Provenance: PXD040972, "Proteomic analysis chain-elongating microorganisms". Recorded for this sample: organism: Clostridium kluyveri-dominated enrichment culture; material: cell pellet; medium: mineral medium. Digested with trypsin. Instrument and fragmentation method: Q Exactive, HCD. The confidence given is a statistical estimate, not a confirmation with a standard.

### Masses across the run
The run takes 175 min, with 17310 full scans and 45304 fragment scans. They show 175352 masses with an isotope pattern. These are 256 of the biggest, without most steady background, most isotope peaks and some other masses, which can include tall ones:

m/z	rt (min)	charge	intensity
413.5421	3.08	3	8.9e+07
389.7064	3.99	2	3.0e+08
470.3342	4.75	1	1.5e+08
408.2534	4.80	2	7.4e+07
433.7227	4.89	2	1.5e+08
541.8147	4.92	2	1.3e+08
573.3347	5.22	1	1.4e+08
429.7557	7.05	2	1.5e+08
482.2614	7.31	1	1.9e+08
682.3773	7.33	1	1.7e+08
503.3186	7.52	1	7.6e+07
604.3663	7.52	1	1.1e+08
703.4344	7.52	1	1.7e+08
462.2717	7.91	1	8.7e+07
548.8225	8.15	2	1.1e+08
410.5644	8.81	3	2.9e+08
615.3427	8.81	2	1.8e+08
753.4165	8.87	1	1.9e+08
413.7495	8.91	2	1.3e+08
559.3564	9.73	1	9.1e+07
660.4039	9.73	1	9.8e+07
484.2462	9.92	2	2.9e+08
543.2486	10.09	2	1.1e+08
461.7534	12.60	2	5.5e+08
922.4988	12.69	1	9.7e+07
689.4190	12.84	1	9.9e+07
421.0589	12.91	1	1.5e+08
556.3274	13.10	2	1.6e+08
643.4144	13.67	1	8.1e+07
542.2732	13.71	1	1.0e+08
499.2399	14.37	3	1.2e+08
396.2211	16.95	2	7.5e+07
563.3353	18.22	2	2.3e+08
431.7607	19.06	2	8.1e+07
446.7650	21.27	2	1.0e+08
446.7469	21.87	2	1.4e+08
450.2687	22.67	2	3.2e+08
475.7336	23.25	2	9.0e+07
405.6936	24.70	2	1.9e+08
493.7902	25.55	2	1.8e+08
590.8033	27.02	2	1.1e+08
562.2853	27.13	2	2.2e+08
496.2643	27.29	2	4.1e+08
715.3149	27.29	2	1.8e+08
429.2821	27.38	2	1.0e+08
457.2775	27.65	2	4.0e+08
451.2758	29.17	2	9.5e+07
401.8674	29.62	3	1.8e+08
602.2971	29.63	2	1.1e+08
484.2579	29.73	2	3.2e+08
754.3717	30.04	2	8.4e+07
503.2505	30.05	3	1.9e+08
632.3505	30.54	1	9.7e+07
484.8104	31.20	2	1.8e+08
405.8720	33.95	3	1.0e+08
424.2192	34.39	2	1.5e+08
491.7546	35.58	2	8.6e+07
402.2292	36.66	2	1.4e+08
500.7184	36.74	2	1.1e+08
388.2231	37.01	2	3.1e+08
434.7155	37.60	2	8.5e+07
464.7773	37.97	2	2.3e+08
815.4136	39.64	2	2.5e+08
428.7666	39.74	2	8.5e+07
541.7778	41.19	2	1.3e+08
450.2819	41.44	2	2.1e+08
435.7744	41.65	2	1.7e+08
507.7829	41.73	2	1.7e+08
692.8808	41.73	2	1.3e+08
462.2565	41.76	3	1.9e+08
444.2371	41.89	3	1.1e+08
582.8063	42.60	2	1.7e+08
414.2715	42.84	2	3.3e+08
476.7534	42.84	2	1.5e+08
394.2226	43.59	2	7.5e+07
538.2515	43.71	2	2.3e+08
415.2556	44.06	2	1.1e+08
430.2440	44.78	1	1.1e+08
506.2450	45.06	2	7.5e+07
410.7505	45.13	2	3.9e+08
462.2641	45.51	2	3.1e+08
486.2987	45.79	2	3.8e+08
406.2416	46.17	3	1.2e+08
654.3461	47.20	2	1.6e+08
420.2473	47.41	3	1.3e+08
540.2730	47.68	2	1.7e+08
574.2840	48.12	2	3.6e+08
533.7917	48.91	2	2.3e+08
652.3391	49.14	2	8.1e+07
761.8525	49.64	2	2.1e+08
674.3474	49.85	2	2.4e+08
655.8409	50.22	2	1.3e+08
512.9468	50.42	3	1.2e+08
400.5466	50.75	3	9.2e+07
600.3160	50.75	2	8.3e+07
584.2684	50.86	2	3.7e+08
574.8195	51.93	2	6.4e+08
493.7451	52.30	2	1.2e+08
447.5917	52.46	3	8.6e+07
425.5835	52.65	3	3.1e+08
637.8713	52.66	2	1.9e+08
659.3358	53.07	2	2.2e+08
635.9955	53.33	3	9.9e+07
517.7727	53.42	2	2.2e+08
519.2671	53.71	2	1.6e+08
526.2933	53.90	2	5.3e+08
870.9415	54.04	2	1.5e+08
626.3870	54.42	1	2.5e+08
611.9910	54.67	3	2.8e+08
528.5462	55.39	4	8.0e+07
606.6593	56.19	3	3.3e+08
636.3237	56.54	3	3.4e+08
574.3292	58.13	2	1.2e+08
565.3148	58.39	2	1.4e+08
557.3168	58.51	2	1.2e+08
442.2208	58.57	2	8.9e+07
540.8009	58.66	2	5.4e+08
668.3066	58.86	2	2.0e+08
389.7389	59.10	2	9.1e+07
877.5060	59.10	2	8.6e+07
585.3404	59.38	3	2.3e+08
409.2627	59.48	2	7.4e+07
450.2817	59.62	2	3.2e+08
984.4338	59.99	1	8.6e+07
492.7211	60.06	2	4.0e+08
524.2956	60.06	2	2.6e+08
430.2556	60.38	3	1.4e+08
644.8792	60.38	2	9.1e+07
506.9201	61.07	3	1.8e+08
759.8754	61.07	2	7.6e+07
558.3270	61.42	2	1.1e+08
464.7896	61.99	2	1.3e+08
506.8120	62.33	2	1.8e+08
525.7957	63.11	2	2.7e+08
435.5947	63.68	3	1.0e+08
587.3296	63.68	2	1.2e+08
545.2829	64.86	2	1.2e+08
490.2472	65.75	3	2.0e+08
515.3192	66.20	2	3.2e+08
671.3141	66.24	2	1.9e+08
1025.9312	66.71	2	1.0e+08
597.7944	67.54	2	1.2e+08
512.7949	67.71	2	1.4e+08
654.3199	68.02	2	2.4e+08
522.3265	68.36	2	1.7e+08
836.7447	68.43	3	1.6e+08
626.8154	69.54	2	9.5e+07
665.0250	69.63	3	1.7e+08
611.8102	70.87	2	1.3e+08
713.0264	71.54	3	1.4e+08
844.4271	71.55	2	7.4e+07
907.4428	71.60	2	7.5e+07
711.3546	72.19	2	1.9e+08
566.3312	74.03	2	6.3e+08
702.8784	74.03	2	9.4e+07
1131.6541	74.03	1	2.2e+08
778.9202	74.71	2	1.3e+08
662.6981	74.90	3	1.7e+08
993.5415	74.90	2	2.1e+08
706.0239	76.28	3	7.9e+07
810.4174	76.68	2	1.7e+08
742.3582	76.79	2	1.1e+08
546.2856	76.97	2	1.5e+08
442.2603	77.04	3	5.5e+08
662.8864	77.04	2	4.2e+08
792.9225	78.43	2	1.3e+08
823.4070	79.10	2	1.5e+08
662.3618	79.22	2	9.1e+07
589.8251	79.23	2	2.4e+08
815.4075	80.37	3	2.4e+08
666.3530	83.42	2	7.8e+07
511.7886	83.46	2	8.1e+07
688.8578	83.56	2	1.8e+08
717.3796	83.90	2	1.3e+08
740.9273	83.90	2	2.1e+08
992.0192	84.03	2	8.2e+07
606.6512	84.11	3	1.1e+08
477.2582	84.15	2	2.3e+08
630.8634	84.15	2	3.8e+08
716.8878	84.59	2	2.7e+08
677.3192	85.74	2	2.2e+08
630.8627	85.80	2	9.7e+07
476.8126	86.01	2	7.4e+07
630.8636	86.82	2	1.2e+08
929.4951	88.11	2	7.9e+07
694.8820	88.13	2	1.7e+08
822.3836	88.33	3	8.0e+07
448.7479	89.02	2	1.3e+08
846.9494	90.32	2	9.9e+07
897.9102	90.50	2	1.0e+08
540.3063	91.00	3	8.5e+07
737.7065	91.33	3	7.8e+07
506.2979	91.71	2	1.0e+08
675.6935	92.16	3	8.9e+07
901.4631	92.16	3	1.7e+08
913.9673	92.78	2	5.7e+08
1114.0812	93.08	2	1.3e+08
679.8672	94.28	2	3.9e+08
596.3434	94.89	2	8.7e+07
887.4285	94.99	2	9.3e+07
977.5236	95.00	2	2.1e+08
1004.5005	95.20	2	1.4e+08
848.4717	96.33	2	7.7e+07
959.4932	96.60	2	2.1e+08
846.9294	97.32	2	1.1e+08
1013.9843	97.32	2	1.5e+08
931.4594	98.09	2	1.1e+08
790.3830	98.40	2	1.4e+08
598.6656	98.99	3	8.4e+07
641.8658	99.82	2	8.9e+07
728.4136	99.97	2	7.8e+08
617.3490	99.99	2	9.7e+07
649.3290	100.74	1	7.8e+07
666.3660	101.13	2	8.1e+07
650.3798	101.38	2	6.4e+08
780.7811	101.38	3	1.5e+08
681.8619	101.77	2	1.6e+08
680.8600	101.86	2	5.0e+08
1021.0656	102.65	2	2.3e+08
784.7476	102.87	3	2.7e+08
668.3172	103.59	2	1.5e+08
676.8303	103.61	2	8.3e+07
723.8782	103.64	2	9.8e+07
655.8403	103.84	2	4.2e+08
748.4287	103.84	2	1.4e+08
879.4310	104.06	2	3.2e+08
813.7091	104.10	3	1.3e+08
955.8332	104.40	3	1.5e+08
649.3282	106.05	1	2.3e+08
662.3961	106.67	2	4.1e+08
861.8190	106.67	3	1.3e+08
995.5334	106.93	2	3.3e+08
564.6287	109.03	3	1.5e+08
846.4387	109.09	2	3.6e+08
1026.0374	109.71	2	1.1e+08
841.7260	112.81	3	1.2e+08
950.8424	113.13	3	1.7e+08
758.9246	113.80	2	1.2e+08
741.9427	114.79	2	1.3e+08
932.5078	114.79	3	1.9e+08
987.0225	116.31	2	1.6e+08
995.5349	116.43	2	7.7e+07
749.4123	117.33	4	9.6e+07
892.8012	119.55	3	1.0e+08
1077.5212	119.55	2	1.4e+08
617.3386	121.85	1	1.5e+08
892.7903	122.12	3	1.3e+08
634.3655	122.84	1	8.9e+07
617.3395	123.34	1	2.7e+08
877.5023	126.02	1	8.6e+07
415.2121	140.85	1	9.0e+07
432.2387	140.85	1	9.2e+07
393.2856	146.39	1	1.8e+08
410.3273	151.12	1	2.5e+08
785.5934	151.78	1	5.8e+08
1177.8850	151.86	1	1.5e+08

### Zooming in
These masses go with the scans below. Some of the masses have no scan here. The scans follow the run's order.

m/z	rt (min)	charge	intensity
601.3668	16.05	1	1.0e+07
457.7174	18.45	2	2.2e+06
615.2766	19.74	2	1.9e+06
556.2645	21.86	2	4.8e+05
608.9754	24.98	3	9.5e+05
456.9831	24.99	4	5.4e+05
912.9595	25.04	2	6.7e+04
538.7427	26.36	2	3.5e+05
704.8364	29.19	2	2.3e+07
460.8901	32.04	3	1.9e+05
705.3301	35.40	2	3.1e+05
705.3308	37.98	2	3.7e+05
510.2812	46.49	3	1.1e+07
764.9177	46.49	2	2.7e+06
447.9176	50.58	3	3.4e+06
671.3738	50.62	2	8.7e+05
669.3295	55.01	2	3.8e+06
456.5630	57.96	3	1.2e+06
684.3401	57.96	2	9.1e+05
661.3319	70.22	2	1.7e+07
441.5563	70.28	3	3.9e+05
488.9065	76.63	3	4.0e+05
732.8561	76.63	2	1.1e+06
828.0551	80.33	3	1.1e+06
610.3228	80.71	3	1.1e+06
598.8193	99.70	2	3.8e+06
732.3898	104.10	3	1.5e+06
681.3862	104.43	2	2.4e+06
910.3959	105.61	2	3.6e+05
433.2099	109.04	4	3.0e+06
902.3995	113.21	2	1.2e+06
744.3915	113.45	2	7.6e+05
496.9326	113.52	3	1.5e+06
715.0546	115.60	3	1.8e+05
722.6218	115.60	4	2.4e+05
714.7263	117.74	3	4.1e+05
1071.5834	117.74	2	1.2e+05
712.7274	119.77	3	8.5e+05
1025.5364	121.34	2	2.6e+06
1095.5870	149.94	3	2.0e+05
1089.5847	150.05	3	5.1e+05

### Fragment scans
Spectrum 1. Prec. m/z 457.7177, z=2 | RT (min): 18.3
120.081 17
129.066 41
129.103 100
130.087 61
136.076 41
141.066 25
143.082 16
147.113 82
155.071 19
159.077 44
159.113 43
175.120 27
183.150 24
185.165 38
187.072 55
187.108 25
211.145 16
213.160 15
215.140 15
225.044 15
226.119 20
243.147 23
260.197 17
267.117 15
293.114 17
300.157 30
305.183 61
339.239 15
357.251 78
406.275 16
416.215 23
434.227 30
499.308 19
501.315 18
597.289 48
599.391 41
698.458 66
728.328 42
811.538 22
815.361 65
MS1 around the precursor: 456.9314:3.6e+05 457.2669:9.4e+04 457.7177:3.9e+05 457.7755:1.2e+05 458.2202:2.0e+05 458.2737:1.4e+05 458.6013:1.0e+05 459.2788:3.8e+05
Potential peptides:
1. VSMYEGTK (secure, 99%)
Fragment annotation: y1 (147.11), y3 (305.18), y4 (434.23), y5 (597.29), y6 (728.33), y7 (815.36), b2 (187.11), y1-H2O (129.10), y1-NH3 (130.09), y4-H2O (416.22), a2 (159.11), Y immonium (136.08)

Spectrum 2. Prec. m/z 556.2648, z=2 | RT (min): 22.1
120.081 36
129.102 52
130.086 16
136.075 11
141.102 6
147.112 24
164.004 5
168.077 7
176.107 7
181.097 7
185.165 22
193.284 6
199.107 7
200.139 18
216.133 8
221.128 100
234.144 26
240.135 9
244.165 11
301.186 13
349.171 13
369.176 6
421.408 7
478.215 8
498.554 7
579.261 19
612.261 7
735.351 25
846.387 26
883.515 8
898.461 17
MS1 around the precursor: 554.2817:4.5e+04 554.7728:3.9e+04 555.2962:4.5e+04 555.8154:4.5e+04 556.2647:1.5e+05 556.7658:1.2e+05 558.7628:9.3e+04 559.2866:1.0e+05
Potential peptides:
1. TFQGVTEDSK (secure, 99%)
Fragment annotation: y1 (147.11), y2 (234.14), y3 (349.17), y4 (478.22), y5 (579.26), y7 (735.35), y1-H2O (129.10), y1-NH3 (130.09), y2-H2O (216.13), y8-NH3 (846.39), a2 (221.13), F immonium (120.08)

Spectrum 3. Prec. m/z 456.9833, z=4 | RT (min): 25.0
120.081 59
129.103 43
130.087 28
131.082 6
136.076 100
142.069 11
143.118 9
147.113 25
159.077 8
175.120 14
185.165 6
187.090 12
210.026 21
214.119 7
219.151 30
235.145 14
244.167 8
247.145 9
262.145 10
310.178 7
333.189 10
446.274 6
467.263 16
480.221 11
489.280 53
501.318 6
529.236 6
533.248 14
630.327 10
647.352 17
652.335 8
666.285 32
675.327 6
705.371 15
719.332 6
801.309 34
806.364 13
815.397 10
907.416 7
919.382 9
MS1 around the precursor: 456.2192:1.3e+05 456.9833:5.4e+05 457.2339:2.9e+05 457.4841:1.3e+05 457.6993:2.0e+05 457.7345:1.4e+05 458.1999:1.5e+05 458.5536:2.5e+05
Potential peptides:
1. KQLNYLGTTSGRDEDK (probable, 90%)
Fragment annotation: y1 (147.11), y2 (262.15), y6 (719.33), y7 (806.36), y8 (907.42), y10^2 (533.25), b5 (647.35), y1-H2O (129.10), y1-NH3 (130.09), y3-H2O^2 (187.09), b4-NH3 (467.26), b5-NH3 (630.33), Y immonium (136.08)

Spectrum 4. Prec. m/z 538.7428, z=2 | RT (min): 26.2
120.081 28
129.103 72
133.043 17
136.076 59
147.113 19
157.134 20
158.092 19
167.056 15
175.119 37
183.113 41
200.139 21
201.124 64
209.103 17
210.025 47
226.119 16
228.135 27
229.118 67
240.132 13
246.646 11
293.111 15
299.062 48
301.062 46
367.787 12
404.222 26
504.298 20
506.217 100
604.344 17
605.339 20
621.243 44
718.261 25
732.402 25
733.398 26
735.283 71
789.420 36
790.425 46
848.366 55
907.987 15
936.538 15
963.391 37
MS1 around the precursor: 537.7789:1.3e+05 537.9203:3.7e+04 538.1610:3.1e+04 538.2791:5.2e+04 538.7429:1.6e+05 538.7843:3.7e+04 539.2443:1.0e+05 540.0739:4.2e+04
Potential peptides:
1. LDLNDGC[Carbamidomethyl]NR (secure, 99%)
Fragment annotation: y1 (175.12), y4 (506.22), y5 (621.24), y6 (735.28), y7 (848.37), y8 (963.39), b2 (229.12), y1-NH3 (158.09), y6-NH3 (718.26), a2 (201.12), C(cam) immonium (133.04)

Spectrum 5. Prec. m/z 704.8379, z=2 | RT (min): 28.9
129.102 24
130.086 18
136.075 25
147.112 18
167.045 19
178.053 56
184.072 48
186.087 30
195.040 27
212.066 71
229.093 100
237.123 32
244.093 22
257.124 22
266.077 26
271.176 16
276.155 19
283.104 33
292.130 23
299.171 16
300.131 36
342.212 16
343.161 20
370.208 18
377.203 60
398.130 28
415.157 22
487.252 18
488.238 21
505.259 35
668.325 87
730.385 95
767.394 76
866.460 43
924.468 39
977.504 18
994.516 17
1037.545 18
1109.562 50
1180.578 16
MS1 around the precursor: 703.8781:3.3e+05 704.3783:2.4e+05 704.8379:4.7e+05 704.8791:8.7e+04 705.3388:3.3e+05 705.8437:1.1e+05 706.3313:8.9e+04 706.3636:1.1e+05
Potential peptides:
1. NNADQVVYQTEK (secure, 99%)
Fragment annotation: y1 (147.11), y2 (276.16), y3 (377.20), y4 (505.26), y5 (668.33), y6 (767.39), y7 (866.46), y8 (994.52), y10 (1180.58), b2 (229.09), b3 (300.13), b4 (415.16), y1-H2O (129.10), y1-NH3 (130.09), y4-H2O (487.25), y4-NH3 (488.24), y8-NH3 (977.50), b2-NH3 (212.07), b3-NH3 (283.10), b4-NH3 (398.13), NA internal (186.09), DQ internal (244.09), YQ internal (292.13), DQV internal (343.16), Y immonium (136.08)

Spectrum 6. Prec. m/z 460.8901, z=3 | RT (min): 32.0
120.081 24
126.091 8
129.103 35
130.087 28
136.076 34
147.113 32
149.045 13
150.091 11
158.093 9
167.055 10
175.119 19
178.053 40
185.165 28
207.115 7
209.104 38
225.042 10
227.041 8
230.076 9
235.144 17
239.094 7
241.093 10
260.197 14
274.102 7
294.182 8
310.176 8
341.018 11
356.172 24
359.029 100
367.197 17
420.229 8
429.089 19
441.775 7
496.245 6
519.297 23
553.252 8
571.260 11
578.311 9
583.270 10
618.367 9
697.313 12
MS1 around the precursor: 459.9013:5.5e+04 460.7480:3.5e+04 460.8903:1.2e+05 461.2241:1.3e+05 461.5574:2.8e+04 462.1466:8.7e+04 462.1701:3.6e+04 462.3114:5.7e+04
Potential peptides:
1. AHFSQINSEGYK (secure, 99%)
Fragment annotation: y1 (147.11), y2 (310.18), y3 (367.20), y4 (496.25), y5 (583.27), y6 (697.31), b2 (209.10), b3 (356.17), b5 (571.26), y1-H2O (129.10), y1-NH3 (130.09), b5-H2O (553.25), SEG internal (274.10), F immonium (120.08), Y immonium (136.08)

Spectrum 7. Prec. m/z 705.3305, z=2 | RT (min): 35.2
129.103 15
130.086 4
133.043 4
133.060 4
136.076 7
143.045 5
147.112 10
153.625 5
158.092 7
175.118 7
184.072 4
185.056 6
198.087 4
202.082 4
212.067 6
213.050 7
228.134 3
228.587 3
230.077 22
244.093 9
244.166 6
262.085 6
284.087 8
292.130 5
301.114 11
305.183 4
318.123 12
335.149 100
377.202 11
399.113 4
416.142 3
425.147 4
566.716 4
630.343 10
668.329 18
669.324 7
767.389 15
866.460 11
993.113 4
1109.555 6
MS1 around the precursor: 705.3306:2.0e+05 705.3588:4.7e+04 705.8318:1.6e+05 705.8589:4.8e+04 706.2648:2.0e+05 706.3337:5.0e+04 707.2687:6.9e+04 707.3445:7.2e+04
Compared with scan 5, this peptide measures about 0.99 Da heavier. Recurring here: scan 5's y1, y3, y5, y6 and y7. Shifted by that mass: scan 5's b2 to 230.08, b3 to 301.11, b4 to 416.14.
Potential peptides:
1. NN[Deamidated]ADQVVYQTEK (favoured, 70%)
2. N[Deamidated]NADQVVYQTEK (outside chance, 30%)
Positional isomers that this scan does not fully resolve.
Fragment annotation (first sequence): y1 (147.11), y3 (377.20), y5 (668.33), y6 (767.39), y7 (866.46), y9 (1109.56), b2 (230.08), b3 (301.11), b4 (416.14), y1-H2O (129.10), y1-NH3 (130.09), b2-H2O (212.07), b2-NH3 (213.05), b3-NH3 (284.09), b4-NH3 (399.11), a2 (202.08), Y immonium (136.08)

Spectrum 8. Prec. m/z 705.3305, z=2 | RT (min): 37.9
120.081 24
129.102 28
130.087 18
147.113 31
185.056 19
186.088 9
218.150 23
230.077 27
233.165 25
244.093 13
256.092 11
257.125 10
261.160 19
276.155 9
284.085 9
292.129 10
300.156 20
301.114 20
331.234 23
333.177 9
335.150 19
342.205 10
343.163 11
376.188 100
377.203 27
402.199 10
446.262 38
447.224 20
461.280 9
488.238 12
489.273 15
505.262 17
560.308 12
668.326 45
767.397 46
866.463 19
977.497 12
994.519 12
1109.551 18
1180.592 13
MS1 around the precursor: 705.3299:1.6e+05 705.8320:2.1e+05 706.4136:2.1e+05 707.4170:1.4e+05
Against scan 5, this peptide measures about 0.99 Da heavier. Recurring here: that scan's y2, y3, y4, y5, y6, y7, y8 and y10. Shifted by that mass: that scan's b2 to 230.08, b3 to 301.11.
Potential peptides:
1. N[Deamidated]NADQVVYQTEK (uncertain, 55%)
2. NN[Deamidated]ADQVVYQTEK (uncertain, 45%)
Positional isomers that this scan does not fully resolve.
Fragment annotation (first sequence): y1 (147.11), y2 (276.16), y3 (377.20), y4 (505.26), y5 (668.33), y6 (767.40), y7 (866.46), y8 (994.52), y9 (1109.55), y10 (1180.59), b2 (230.08), b3 (301.11), y1-H2O (129.10), y1-NH3 (130.09), y4-NH3 (488.24), y8-NH3 (977.50), b3-NH3 (284.09), NA internal (186.09), DQ internal (244.09), YQ internal (292.13), DQV internal (343.16)

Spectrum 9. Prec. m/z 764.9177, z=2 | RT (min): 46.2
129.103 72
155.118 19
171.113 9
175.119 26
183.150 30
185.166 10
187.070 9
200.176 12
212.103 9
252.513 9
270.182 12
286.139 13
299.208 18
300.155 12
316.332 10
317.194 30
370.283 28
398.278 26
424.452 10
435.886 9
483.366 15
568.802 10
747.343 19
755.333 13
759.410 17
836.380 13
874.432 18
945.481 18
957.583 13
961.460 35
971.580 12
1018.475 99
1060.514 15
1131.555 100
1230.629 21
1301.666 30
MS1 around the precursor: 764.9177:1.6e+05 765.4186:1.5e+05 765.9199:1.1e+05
Potential peptides:
1. KVAVIGGGNVAMDAAR (probable, 90%)
Fragment annotation: y1 (175.12), y3 (317.19), y10 (961.46), y11 (1018.48), y12 (1131.56), y13 (1230.63), y14 (1301.67), b3 (299.21), b4 (398.28), a2 (200.18), a4 (370.28), VA internal (171.11), DA internal (187.07), VAV internal (270.18)

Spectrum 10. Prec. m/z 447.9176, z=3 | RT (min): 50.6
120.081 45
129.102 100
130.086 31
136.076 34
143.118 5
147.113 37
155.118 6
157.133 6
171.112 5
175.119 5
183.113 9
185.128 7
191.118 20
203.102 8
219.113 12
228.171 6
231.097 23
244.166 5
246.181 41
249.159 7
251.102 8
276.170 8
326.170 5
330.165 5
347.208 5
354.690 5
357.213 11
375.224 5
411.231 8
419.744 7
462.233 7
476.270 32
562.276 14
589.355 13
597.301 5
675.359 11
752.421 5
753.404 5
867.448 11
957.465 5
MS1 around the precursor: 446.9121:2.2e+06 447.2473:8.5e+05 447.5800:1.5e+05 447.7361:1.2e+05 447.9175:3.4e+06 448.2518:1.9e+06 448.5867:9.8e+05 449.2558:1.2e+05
Potential peptides:
1. KAFKDYITEVK (secure, 99%)
Fragment annotation: y1 (147.11), y2 (246.18), y3 (375.22), y4 (476.27), y5 (589.36), y6 (752.42), y7 (867.45), b3 (347.21), y1-H2O (129.10), y1-NH3 (130.09), y2-H2O (228.17), y3-H2O (357.21), b2-NH3 (183.11), AF-CO internal (191.12), TE-CO internal (203.10), AF internal (219.11), TE internal (231.10), FK internal (276.17), TEV internal (330.17), AFKD internal (462.23), F immonium (120.08), Y immonium (136.08)

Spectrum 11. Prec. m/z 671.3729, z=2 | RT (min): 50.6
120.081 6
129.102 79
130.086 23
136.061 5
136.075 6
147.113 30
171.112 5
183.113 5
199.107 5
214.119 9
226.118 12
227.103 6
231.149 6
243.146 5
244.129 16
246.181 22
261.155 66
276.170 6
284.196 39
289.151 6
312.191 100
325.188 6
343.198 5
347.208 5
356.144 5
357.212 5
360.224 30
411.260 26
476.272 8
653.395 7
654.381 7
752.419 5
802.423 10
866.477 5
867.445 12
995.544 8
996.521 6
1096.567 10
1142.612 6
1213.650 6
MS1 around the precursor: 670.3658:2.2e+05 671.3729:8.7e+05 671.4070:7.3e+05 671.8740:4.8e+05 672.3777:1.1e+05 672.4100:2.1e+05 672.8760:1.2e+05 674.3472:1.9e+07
The same neutral mass as scan 10, in a different charge state and at about the same time. The peaks in common include that scan's b3, y1, y2, y4, y6 and y7.
Potential peptides:
1. KAFKDYITEVK (secure, 99%)
Fragment annotation: y1 (147.11), y2 (246.18), y4 (476.27), y6 (752.42), y7 (867.45), y8 (995.54), y9 (1142.61), y10 (1213.65), b3 (347.21), b7 (866.48), b9 (1096.57), y1-H2O (129.10), y1-NH3 (130.09), y3-H2O (357.21), b2-NH3 (183.11), F immonium (120.08), Y immonium (136.08)

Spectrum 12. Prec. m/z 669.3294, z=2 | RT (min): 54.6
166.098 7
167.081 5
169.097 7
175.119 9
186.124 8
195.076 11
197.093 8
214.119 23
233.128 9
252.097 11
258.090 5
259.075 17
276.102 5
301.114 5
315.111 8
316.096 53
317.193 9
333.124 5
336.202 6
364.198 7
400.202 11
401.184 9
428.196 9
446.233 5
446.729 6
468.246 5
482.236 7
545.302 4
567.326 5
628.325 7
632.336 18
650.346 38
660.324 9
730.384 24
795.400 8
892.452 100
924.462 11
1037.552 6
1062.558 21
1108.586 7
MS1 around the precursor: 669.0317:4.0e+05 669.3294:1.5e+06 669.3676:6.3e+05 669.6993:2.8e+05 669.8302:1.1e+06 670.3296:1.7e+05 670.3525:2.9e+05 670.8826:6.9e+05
Potential peptides:
1. QM[Oxidation]GLPYSVEAAR (secure, 99%)
Fragment annotation: y1 (175.12), y3 (317.19), y4 (446.23), y5 (545.30), y6 (632.34), y7 (795.40), y8 (892.45), y8^2 (446.73), y10 (1062.56), b2 (276.10), b3 (333.12), b2-H2O (258.09), b2-NH3 (259.08), b3-H2O (315.11), b3-NH3 (316.10), b4-H2O (428.20), parent-H2O^2 (660.32)

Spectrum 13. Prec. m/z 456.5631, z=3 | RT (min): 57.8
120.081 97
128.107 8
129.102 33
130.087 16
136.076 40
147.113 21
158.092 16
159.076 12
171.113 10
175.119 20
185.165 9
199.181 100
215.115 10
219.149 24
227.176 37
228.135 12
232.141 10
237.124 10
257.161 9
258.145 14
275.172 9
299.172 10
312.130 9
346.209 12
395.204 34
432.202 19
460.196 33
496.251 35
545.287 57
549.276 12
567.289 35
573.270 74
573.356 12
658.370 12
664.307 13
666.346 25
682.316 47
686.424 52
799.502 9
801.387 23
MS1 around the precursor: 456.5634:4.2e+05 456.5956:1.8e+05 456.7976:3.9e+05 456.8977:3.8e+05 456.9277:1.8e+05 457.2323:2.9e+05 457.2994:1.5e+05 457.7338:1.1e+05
Potential peptides:
1. DRGMLIDATYGR (secure, 99%)
Fragment annotation: y1 (175.12), y2 (232.14), y3 (395.20), y4 (496.25), y5 (567.29), y6 (682.32), b4 (460.20), b7 (801.39), y1-NH3 (158.09), y2-NH3 (215.12), y5-H2O (549.28), y6-H2O (664.31), b3-NH3 (312.13), a4 (432.20), Y immonium (136.08)

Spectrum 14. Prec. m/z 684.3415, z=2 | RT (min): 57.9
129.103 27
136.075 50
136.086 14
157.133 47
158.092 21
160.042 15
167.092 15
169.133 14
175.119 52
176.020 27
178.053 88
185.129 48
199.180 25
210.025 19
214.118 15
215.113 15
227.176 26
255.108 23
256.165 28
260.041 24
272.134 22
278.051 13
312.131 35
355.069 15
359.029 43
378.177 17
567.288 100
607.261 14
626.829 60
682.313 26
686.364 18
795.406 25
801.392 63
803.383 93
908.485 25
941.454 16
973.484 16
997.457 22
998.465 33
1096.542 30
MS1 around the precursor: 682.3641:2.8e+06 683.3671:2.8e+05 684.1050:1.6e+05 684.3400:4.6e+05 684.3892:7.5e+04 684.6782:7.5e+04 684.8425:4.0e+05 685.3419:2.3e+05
Same neutral mass as scan 13, at another charge and at about the same time. The peaks in common include that scan's b7, y1, y5 and y6.
Potential peptides:
1. DRGMLIDATYGR (secure, 99%)
Fragment annotation: y1 (175.12), y5 (567.29), y6 (682.31), y7 (795.41), y8 (908.49), y10 (1096.54), y11^2 (626.83), b2 (272.13), b6 (686.36), b7 (801.39), b9 (973.48), y1-NH3 (158.09), y2-NH3 (215.11), y3-NH3 (378.18), b2-NH3 (255.11), b3-NH3 (312.13), LI-CO internal (199.18), LI internal (227.18), Y immonium (136.08)

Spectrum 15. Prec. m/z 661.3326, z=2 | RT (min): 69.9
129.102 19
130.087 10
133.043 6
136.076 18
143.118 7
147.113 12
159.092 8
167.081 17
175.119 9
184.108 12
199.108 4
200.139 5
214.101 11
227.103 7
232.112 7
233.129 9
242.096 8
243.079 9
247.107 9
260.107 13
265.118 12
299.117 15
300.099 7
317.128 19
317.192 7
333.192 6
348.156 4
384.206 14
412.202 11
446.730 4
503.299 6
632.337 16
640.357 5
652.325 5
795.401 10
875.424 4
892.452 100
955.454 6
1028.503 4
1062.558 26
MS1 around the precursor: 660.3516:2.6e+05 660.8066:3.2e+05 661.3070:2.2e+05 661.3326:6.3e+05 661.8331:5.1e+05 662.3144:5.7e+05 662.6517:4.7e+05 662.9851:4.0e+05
Relative to scan 12, the neutral mass is about 15.99 Da lighter. Shared peaks include scan 12's y1, y3, y6, y7, y8, y8^2 and y10. Moved by the same mass: that scan's b2 to 260.11, b3 to 317.13.
Potential peptides:
1. QMGLPYSVEAAR (secure, 99%)
Fragment annotation: y1 (175.12), y3 (317.19), y6 (632.34), y7 (795.40), y8 (892.45), y8^2 (446.73), y10 (1062.56), b2 (260.11), b3 (317.13), y8-NH3 (875.42), b2-H2O (242.10), b2-NH3 (243.08), b3-H2O (299.12), b3-NH3 (300.10), b4-H2O (412.20), a2 (232.11), parent-H2O^2 (652.33), PYS internal (348.16), Y immonium (136.08)

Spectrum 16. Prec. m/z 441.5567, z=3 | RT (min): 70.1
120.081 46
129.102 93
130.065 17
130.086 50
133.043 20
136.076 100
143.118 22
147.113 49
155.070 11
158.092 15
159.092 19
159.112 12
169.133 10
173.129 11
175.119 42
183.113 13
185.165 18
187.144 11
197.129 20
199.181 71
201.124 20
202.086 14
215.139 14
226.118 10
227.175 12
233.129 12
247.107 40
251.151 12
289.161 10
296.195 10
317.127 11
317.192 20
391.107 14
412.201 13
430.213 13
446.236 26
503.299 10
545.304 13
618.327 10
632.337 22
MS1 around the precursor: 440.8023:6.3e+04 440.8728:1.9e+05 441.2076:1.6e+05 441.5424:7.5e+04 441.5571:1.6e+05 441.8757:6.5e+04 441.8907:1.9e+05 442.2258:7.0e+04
Potential peptides:
1. QMGLPYSVEAAR with an M+1 precursor (secure, 99%)
Fragment annotation: y1 (175.12), y3 (317.19), y4 (446.24), y5 (545.30), y6 (632.34), b3 (317.13), b4 (430.21), y1-NH3 (158.09), b4-H2O (412.20), Y immonium (136.08)

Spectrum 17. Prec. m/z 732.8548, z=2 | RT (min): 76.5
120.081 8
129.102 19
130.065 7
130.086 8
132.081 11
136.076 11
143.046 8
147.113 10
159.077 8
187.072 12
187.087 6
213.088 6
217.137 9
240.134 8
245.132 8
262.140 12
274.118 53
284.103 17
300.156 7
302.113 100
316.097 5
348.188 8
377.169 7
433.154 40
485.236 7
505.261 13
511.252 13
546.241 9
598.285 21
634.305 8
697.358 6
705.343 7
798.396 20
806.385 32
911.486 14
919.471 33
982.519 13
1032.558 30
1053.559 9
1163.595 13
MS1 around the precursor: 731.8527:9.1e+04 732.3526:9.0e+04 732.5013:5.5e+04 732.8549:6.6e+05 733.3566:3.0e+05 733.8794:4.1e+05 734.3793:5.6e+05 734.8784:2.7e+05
Potential peptides:
1. DWMLITAEKDDK (secure, 99%)
Fragment annotation: y1 (147.11), y2 (262.14), y3 (377.17), y4 (505.26), y5 (634.31), y6 (705.34), y7 (806.39), y8 (919.47), y9 (1032.56), y10 (1163.60), b2 (302.11), b3 (433.15), b4 (546.24), y1-H2O (129.10), y1-NH3 (130.09), b2-H2O (284.10), a2 (274.12), ML-CO internal (217.14), ML internal (245.13)

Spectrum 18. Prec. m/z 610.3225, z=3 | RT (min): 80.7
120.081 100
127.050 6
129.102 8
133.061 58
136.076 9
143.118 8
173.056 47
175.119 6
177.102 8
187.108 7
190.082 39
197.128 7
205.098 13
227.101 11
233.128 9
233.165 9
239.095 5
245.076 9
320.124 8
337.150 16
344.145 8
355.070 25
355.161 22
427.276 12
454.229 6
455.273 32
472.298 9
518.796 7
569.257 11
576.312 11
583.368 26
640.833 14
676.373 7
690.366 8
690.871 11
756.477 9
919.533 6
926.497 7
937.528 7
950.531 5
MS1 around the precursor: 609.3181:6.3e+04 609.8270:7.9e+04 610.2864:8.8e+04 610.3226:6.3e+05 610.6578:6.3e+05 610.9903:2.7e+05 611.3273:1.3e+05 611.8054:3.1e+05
Potential peptides:
1. RANVKPEQIDEVIFGN (probable, 90%)
Fragment annotation: y1 (133.06), y2 (190.08), y3 (337.15), b9^2 (518.80), b10^2 (576.31), b11^2 (640.83), b12^2 (690.37), y2-NH3 (173.06), y3-NH3 (320.12), FG-CO internal (177.10), FG internal (205.10), PE internal (227.10), DE internal (245.08), DEV internal (344.15), PEQ internal (355.16), F immonium (120.08), b12^2 M+1 (690.87)

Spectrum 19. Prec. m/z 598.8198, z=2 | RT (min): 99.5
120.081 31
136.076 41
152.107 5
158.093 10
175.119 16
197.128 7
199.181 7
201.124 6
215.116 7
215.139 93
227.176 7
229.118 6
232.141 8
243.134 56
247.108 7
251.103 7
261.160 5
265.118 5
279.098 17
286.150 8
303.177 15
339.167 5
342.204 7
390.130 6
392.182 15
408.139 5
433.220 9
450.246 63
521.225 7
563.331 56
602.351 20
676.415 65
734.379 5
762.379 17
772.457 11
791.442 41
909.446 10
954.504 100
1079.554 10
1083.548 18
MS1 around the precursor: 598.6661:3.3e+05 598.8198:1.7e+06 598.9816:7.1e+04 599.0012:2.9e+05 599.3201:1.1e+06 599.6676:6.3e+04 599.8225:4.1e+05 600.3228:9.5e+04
Potential peptides:
1. LEYDLIFAGR (secure, 99%)
Fragment annotation: y1 (175.12), y2 (232.14), y3 (303.18), y4 (450.25), y5 (563.33), y6 (676.42), y7 (791.44), y8 (954.50), y9 (1083.55), b2 (243.13), b4 (521.23), y1-NH3 (158.09), y2-NH3 (215.12), y3-NH3 (286.15), y4-NH3 (433.22), a2 (215.14), LI-CO internal (199.18), DL-CO internal (201.12), LI internal (227.18), DL internal (229.12), YD-CO internal (251.10), IF internal (261.16), YD internal (279.10), DLI internal (342.20), EYD-H2O internal (390.13), YDL internal (392.18), EYD internal (408.14), F immonium (120.08), Y immonium (136.08)

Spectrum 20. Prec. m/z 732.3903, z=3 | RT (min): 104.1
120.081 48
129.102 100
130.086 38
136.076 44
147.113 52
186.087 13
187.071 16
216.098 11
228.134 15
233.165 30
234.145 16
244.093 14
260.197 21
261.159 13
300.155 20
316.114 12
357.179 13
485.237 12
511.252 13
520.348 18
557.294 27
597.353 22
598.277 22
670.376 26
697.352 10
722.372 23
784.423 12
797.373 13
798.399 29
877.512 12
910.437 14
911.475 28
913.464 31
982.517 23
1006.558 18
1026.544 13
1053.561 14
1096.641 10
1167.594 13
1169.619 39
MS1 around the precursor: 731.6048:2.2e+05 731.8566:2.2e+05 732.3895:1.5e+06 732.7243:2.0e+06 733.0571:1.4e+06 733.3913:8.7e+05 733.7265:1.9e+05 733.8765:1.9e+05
Potential peptides:
1. KEDALLNEIYENKDFLIK (secure, 99%)
Fragment annotation: y1 (147.11), y2 (260.20), y4 (520.35), y7 (877.51), y8 (1006.56), y9 (1169.62), b5 (557.29), b6 (670.38), b7 (784.42), b8 (913.46), b9 (1026.54), y1-H2O (129.10), y1-NH3 (130.09), DA internal (187.07), NE-CO internal (216.10), LN internal (228.13), FL-CO internal (233.17), NE internal (244.09), FL internal (261.16), DAL internal (300.16), EDA internal (316.11), LNE internal (357.18), F immonium (120.08), Y immonium (136.08)

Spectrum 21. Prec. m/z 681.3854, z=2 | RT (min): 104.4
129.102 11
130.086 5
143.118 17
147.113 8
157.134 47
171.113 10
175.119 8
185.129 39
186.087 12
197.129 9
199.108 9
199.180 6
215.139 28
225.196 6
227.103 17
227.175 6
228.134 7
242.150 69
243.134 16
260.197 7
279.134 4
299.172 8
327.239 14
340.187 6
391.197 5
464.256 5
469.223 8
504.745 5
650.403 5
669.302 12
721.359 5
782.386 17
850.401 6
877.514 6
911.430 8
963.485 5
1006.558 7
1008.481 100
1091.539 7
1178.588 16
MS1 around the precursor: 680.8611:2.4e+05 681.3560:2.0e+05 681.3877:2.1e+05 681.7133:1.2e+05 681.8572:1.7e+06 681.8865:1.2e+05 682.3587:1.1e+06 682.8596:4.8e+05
Potential peptides:
1. ELLENINYILK (probable, 90%)
Fragment annotation: y1 (147.11), y2 (260.20), y7 (877.51), y8 (1006.56), b2 (243.13), y1-H2O (129.10), y1-NH3 (130.09), a2 (215.14)

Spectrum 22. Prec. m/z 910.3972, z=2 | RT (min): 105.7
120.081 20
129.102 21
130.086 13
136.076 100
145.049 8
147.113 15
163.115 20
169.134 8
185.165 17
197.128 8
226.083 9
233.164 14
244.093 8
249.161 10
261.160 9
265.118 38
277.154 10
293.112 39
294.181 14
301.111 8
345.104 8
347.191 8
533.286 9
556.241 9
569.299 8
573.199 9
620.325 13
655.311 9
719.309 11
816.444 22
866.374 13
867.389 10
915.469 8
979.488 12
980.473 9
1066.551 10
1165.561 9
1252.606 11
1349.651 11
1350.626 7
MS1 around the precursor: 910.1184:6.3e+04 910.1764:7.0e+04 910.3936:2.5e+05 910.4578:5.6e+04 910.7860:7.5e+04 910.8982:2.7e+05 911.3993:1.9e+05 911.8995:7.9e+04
Potential peptides:
1. YENPSSYLFYM[Oxidation]DFK (probable, 90%)
Fragment annotation: y1 (147.11), y2 (294.18), y4 (556.24), y5 (719.31), y6 (866.37), b2 (293.11), y1-H2O (129.10), y1-NH3 (130.09), y2-NH3 (277.15), y5-CH4SO (655.31), y9-CH4SO (1165.56), a2 (265.12), EN-H2O internal (226.08), LF-CO internal (233.16), EN internal (244.09), LF internal (261.16), FYM[Oxidation]D internal (573.20), F immonium (120.08), Y immonium (136.08)

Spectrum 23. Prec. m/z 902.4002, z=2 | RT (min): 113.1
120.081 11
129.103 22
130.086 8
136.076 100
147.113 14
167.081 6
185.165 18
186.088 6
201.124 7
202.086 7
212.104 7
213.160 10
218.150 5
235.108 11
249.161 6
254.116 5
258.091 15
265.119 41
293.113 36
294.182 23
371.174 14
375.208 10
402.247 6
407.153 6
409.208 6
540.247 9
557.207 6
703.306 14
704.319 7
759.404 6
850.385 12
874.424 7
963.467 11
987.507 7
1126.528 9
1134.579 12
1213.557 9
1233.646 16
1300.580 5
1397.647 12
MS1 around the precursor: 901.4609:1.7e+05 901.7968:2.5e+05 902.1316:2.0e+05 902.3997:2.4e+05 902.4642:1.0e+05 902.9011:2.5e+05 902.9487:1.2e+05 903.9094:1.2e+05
Compared with scan 22, this peptide measures about 15.99 Da lighter. Shared peaks include scan 22's b2, y1 and y2. Shifted by that mass: that scan's y4 to 540.25, y5 to 703.31, y6 to 850.39.
Potential peptides:
1. YENPSSYLFYMDFK (secure, 99%)
Fragment annotation: y1 (147.11), y2 (294.18), y3 (409.21), y4 (540.25), y5 (703.31), y6 (850.39), y7 (963.47), y8 (1126.53), y9 (1213.56), y10 (1300.58), y11 (1397.65), b2 (293.11), b3 (407.15), y1-H2O (129.10), y1-NH3 (130.09), a2 (265.12), NP internal (212.10), FYMD internal (557.21), F immonium (120.08), Y immonium (136.08)

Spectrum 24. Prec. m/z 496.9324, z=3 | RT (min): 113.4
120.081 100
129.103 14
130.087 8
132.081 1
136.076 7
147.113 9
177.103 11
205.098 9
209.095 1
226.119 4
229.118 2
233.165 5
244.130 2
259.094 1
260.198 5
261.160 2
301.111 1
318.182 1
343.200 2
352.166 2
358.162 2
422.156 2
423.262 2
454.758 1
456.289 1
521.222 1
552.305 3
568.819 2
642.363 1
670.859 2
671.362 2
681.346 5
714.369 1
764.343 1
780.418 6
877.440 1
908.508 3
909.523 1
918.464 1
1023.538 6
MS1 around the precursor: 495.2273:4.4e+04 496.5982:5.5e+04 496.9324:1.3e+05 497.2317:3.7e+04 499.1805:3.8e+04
Potential peptides:
1. FGFLN[Deamidated]KVEEYLK with an M+1 precursor (probable, 90%)
Fragment annotation: y1 (147.11), y2 (260.20), y3 (423.26), y4 (552.31), y5 (681.35), y6 (780.42), y7 (908.51), y7^2 (454.76), y8 (1023.54), y9^2 (568.82), y11^2 (670.86), b2 (205.10), b3 (352.17), y1-H2O (129.10), y1-NH3 (130.09), b8-H2O (918.46), a2 (177.10), LN[Deamidated] internal (229.12), FL-CO internal (233.17), N[Deamidated]K internal (244.13), EE internal (259.09), FL internal (261.16), GFL internal (318.18), N[Deamidated]KV internal (343.20), VEE internal (358.16), EEY internal (422.16), VEEY internal (521.22), F immonium (120.08), Y immonium (136.08), y11^2 M+1 (671.36)

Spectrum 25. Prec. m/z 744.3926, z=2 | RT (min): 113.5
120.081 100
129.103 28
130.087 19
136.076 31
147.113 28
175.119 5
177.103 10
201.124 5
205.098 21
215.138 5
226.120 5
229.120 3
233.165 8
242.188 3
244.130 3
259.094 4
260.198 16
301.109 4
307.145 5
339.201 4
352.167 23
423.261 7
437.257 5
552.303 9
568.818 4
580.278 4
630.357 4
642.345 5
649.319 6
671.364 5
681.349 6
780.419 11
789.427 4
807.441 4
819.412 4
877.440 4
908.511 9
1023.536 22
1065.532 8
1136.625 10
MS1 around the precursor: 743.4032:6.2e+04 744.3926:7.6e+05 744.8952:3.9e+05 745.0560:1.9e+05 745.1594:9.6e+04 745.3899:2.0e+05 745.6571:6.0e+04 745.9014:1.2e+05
Potential peptides:
1. FGFLN[Deamidated]KVEEYLK (secure, 99%)
Fragment annotation: y1 (147.11), y2 (260.20), y3 (423.26), y4 (552.30), y5 (681.35), y6 (780.42), y7 (908.51), y8 (1023.54), y9 (1136.63), y9^2 (568.82), y10^2 (642.35), b2 (205.10), b3 (352.17), b5 (580.28), b7 (807.44), b9 (1065.53), y1-H2O (129.10), y1-NH3 (130.09), y2-H2O (242.19), b7-H2O (789.43), a2 (177.10), LN[Deamidated]-CO internal (201.12), LN[Deamidated] internal (229.12), N[Deamidated]K internal (244.13), EE internal (259.09), F immonium (120.08), Y immonium (136.08)

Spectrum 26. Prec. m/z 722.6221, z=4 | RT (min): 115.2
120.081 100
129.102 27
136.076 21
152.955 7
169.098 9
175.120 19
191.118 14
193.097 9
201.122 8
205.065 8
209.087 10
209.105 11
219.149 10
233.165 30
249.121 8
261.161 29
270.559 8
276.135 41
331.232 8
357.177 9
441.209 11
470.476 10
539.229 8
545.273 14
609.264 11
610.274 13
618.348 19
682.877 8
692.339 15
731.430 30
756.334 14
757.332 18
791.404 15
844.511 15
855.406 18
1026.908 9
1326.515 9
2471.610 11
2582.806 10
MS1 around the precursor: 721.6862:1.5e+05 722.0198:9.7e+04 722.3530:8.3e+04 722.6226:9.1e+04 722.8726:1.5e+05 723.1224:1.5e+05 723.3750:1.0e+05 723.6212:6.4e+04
Potential peptides: unassigned

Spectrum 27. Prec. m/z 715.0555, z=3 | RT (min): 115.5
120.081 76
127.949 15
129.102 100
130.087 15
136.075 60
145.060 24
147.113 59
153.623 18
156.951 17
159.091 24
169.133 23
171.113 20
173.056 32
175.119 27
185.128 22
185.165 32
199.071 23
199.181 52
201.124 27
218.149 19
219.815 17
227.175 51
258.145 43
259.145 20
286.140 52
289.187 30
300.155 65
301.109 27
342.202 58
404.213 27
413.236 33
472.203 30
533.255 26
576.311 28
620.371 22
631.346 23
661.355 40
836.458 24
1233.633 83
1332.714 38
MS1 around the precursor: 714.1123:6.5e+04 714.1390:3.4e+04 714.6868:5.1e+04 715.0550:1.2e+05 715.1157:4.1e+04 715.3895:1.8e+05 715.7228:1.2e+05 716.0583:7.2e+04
Potential peptides:
1. DGIADIILVGSESVIKEN[Deamidated]AAK (secure, 99%)
Fragment annotation: y1 (147.11), y2 (218.15), y3 (289.19), y4 (404.21), y5 (533.26), y6 (661.36), y12 (1233.63), b2 (173.06), b3 (286.14), b5 (472.20), y1-H2O (129.10), y1-NH3 (130.09), y2-NH3 (201.12), a2 (145.06), a3 (258.15), IAD internal (300.16), DII internal (342.20), IADI internal (413.24)

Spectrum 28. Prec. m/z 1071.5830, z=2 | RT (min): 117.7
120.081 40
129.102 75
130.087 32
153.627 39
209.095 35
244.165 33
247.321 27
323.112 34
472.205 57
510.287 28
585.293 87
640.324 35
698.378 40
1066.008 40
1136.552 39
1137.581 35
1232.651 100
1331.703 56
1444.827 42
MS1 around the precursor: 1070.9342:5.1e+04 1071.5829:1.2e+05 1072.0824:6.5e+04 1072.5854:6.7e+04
Potential peptides:
1. DGIADIILVGSESVIKENAAK (probable, 90%)
Fragment annotation: y12 (1232.65), y13 (1331.70), y14 (1444.83), b5 (472.21), b6 (585.29), b7 (698.38), y1-H2O (129.10), y1-NH3 (130.09)

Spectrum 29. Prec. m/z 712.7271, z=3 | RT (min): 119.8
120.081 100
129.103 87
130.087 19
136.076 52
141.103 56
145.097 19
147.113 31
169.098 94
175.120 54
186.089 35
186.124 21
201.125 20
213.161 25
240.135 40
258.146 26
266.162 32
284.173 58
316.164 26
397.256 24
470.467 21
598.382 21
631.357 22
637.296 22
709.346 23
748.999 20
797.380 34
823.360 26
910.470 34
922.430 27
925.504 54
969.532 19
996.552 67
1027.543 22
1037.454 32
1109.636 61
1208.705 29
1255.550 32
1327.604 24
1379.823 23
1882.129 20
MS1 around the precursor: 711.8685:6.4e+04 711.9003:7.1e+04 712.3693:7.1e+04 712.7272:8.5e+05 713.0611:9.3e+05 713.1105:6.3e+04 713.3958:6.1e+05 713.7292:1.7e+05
Potential peptides:
1. VGTAGGDTVGLVIANVDSLLHK (probable, 90%)
Fragment annotation: y1 (147.11), y2 (284.17), y3 (397.26), y9 (996.55), y10 (1109.64), y11 (1208.71), b3 (258.15), b12 (1027.54), y1-NH3 (130.09), y2-H2O (266.16), b3-H2O (240.14), b10-H2O (797.38), b11-H2O (910.47), a2 (129.10), AN internal (186.09), TV internal (201.13), LV internal (213.16)

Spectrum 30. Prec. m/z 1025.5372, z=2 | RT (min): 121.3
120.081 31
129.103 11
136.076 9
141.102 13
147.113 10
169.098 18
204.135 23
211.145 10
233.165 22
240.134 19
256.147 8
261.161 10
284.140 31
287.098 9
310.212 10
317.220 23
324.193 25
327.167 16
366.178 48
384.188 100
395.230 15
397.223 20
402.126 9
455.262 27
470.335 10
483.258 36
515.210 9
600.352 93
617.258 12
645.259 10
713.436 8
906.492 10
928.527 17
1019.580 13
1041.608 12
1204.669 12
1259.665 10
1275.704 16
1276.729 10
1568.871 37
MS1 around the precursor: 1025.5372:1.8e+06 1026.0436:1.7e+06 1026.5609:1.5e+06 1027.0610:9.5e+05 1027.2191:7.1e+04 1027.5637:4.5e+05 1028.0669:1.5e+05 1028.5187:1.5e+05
Potential peptides:
1. FLDDGNIAYISQLPWIGK (secure, 99%)
Fragment annotation: y1 (147.11), y2 (204.14), y3 (317.22), y5 (600.35), y6 (713.44), y8 (928.53), y9 (1041.61), y10 (1204.67), y11 (1275.70), b2 (261.16), y1-H2O (129.10), b6-NH3 (645.26), a2 (233.17), DGN internal (287.10), LPW internal (397.22), DDGN internal (402.13), F immonium (120.08), Y immonium (136.08)

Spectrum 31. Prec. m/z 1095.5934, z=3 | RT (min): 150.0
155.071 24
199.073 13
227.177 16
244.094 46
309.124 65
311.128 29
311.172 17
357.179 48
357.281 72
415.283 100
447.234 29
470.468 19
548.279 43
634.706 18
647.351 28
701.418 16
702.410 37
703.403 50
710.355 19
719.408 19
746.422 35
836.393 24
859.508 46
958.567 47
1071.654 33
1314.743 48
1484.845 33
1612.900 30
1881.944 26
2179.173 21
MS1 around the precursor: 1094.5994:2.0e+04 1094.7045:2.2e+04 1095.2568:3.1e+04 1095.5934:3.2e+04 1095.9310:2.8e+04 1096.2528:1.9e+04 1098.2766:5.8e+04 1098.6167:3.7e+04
Potential peptides:
1. ENIIQTEPM[Oxidation]VAIDTVGAGINEIVIVVTGSGAR with an M+2 precursor (probable, 85%)
Fragment annotation: y5 (447.23), y6 (548.28), y7 (647.35), y8 (746.42), y9 (859.51), y10 (958.57), y11 (1071.65), y13 (1314.74), y15 (1484.85), y17 (1612.90), b2 (244.09), b3 (357.18), II internal (227.18)

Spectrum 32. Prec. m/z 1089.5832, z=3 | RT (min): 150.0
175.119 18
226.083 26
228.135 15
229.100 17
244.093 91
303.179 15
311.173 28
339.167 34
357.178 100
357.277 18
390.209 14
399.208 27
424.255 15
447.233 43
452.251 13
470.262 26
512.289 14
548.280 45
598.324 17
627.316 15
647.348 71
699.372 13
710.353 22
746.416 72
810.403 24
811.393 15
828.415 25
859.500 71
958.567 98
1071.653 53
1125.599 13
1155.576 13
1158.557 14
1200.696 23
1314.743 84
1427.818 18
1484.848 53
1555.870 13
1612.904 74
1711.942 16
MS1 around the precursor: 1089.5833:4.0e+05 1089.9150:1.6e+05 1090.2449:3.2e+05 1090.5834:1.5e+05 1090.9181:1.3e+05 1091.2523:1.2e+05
Potential peptides:
1. ENIIQTEPMVAIDTVGAGINEIVIVVTGSGAR (secure, 99%)
Fragment annotation: y1 (175.12), y3 (303.18), y4 (390.21), y5 (447.23), y6 (548.28), y7 (647.35), y8 (746.42), y9 (859.50), y10 (958.57), y11 (1071.65), y12 (1200.70), y13 (1314.74), y14 (1427.82), y15 (1484.85), y16 (1555.87), y17 (1612.90), b2 (244.09), b3 (357.18), b4 (470.26), b5 (598.32), b6 (699.37), b7 (828.42), b10 (1155.58), b2-H2O (226.08), b3-H2O (339.17), b4-H2O (452.25), b7-H2O (810.40), b7-NH3 (811.39), NI internal (228.14), PM internal (229.10), PMVA internal (399.21), PMVAI internal (512.29), PMVAID internal (627.32)

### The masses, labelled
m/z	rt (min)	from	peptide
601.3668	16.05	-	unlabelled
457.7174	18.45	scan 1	VSMYEGTK
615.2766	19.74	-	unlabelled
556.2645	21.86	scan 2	TFQGVTEDSK
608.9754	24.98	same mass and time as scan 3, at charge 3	KQLNYLGTTSGRDEDK
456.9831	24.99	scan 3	KQLNYLGTTSGRDEDK
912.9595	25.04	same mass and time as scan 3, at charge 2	KQLNYLGTTSGRDEDK
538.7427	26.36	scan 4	LDLNDGC[Carbamidomethyl]NR
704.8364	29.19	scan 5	NNADQVVYQTEK
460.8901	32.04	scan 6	AHFSQINSEGYK
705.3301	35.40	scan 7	NN[Deamidated]ADQVVYQTEK (site uncertain)
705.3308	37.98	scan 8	N[Deamidated]NADQVVYQTEK (site uncertain)
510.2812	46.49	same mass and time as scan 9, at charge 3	KVAVIGGGNVAMDAAR
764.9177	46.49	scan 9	KVAVIGGGNVAMDAAR
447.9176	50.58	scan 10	KAFKDYITEVK
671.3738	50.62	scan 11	KAFKDYITEVK
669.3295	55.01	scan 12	QM[Oxidation]GLPYSVEAAR
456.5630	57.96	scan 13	DRGMLIDATYGR
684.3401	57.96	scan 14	DRGMLIDATYGR
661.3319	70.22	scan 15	QMGLPYSVEAAR
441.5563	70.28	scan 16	QMGLPYSVEAAR with an M+1 precursor
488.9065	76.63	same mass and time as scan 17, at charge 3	DWMLITAEKDDK
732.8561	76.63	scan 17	DWMLITAEKDDK
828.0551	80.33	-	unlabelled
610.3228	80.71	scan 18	RANVKPEQIDEVIFGN
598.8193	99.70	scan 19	LEYDLIFAGR
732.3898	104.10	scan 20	KEDALLNEIYENKDFLIK
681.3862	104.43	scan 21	ELLENINYILK
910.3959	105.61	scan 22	YENPSSYLFYM[Oxidation]DFK
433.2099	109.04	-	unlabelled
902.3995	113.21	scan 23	YENPSSYLFYMDFK
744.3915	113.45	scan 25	FGFLN[Deamidated]KVEEYLK
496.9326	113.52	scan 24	FGFLN[Deamidated]KVEEYLK with an M+1 precursor
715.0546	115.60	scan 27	DGIADIILVGSESVIKEN[Deamidated]AAK
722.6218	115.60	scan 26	unlabelled
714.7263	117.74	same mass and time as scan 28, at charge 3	DGIADIILVGSESVIKENAAK
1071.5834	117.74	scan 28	DGIADIILVGSESVIKENAAK
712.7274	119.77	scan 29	VGTAGGDTVGLVIANVDSLLHK
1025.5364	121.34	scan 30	FLDDGNIAYISQLPWIGK
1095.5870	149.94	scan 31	ENIIQTEPM[Oxidation]VAIDTVGAGINEIVIVVTGSGAR with an M+2 precursor
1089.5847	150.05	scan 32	ENIIQTEPMVAIDTVGAGINEIVIVVTGSGAR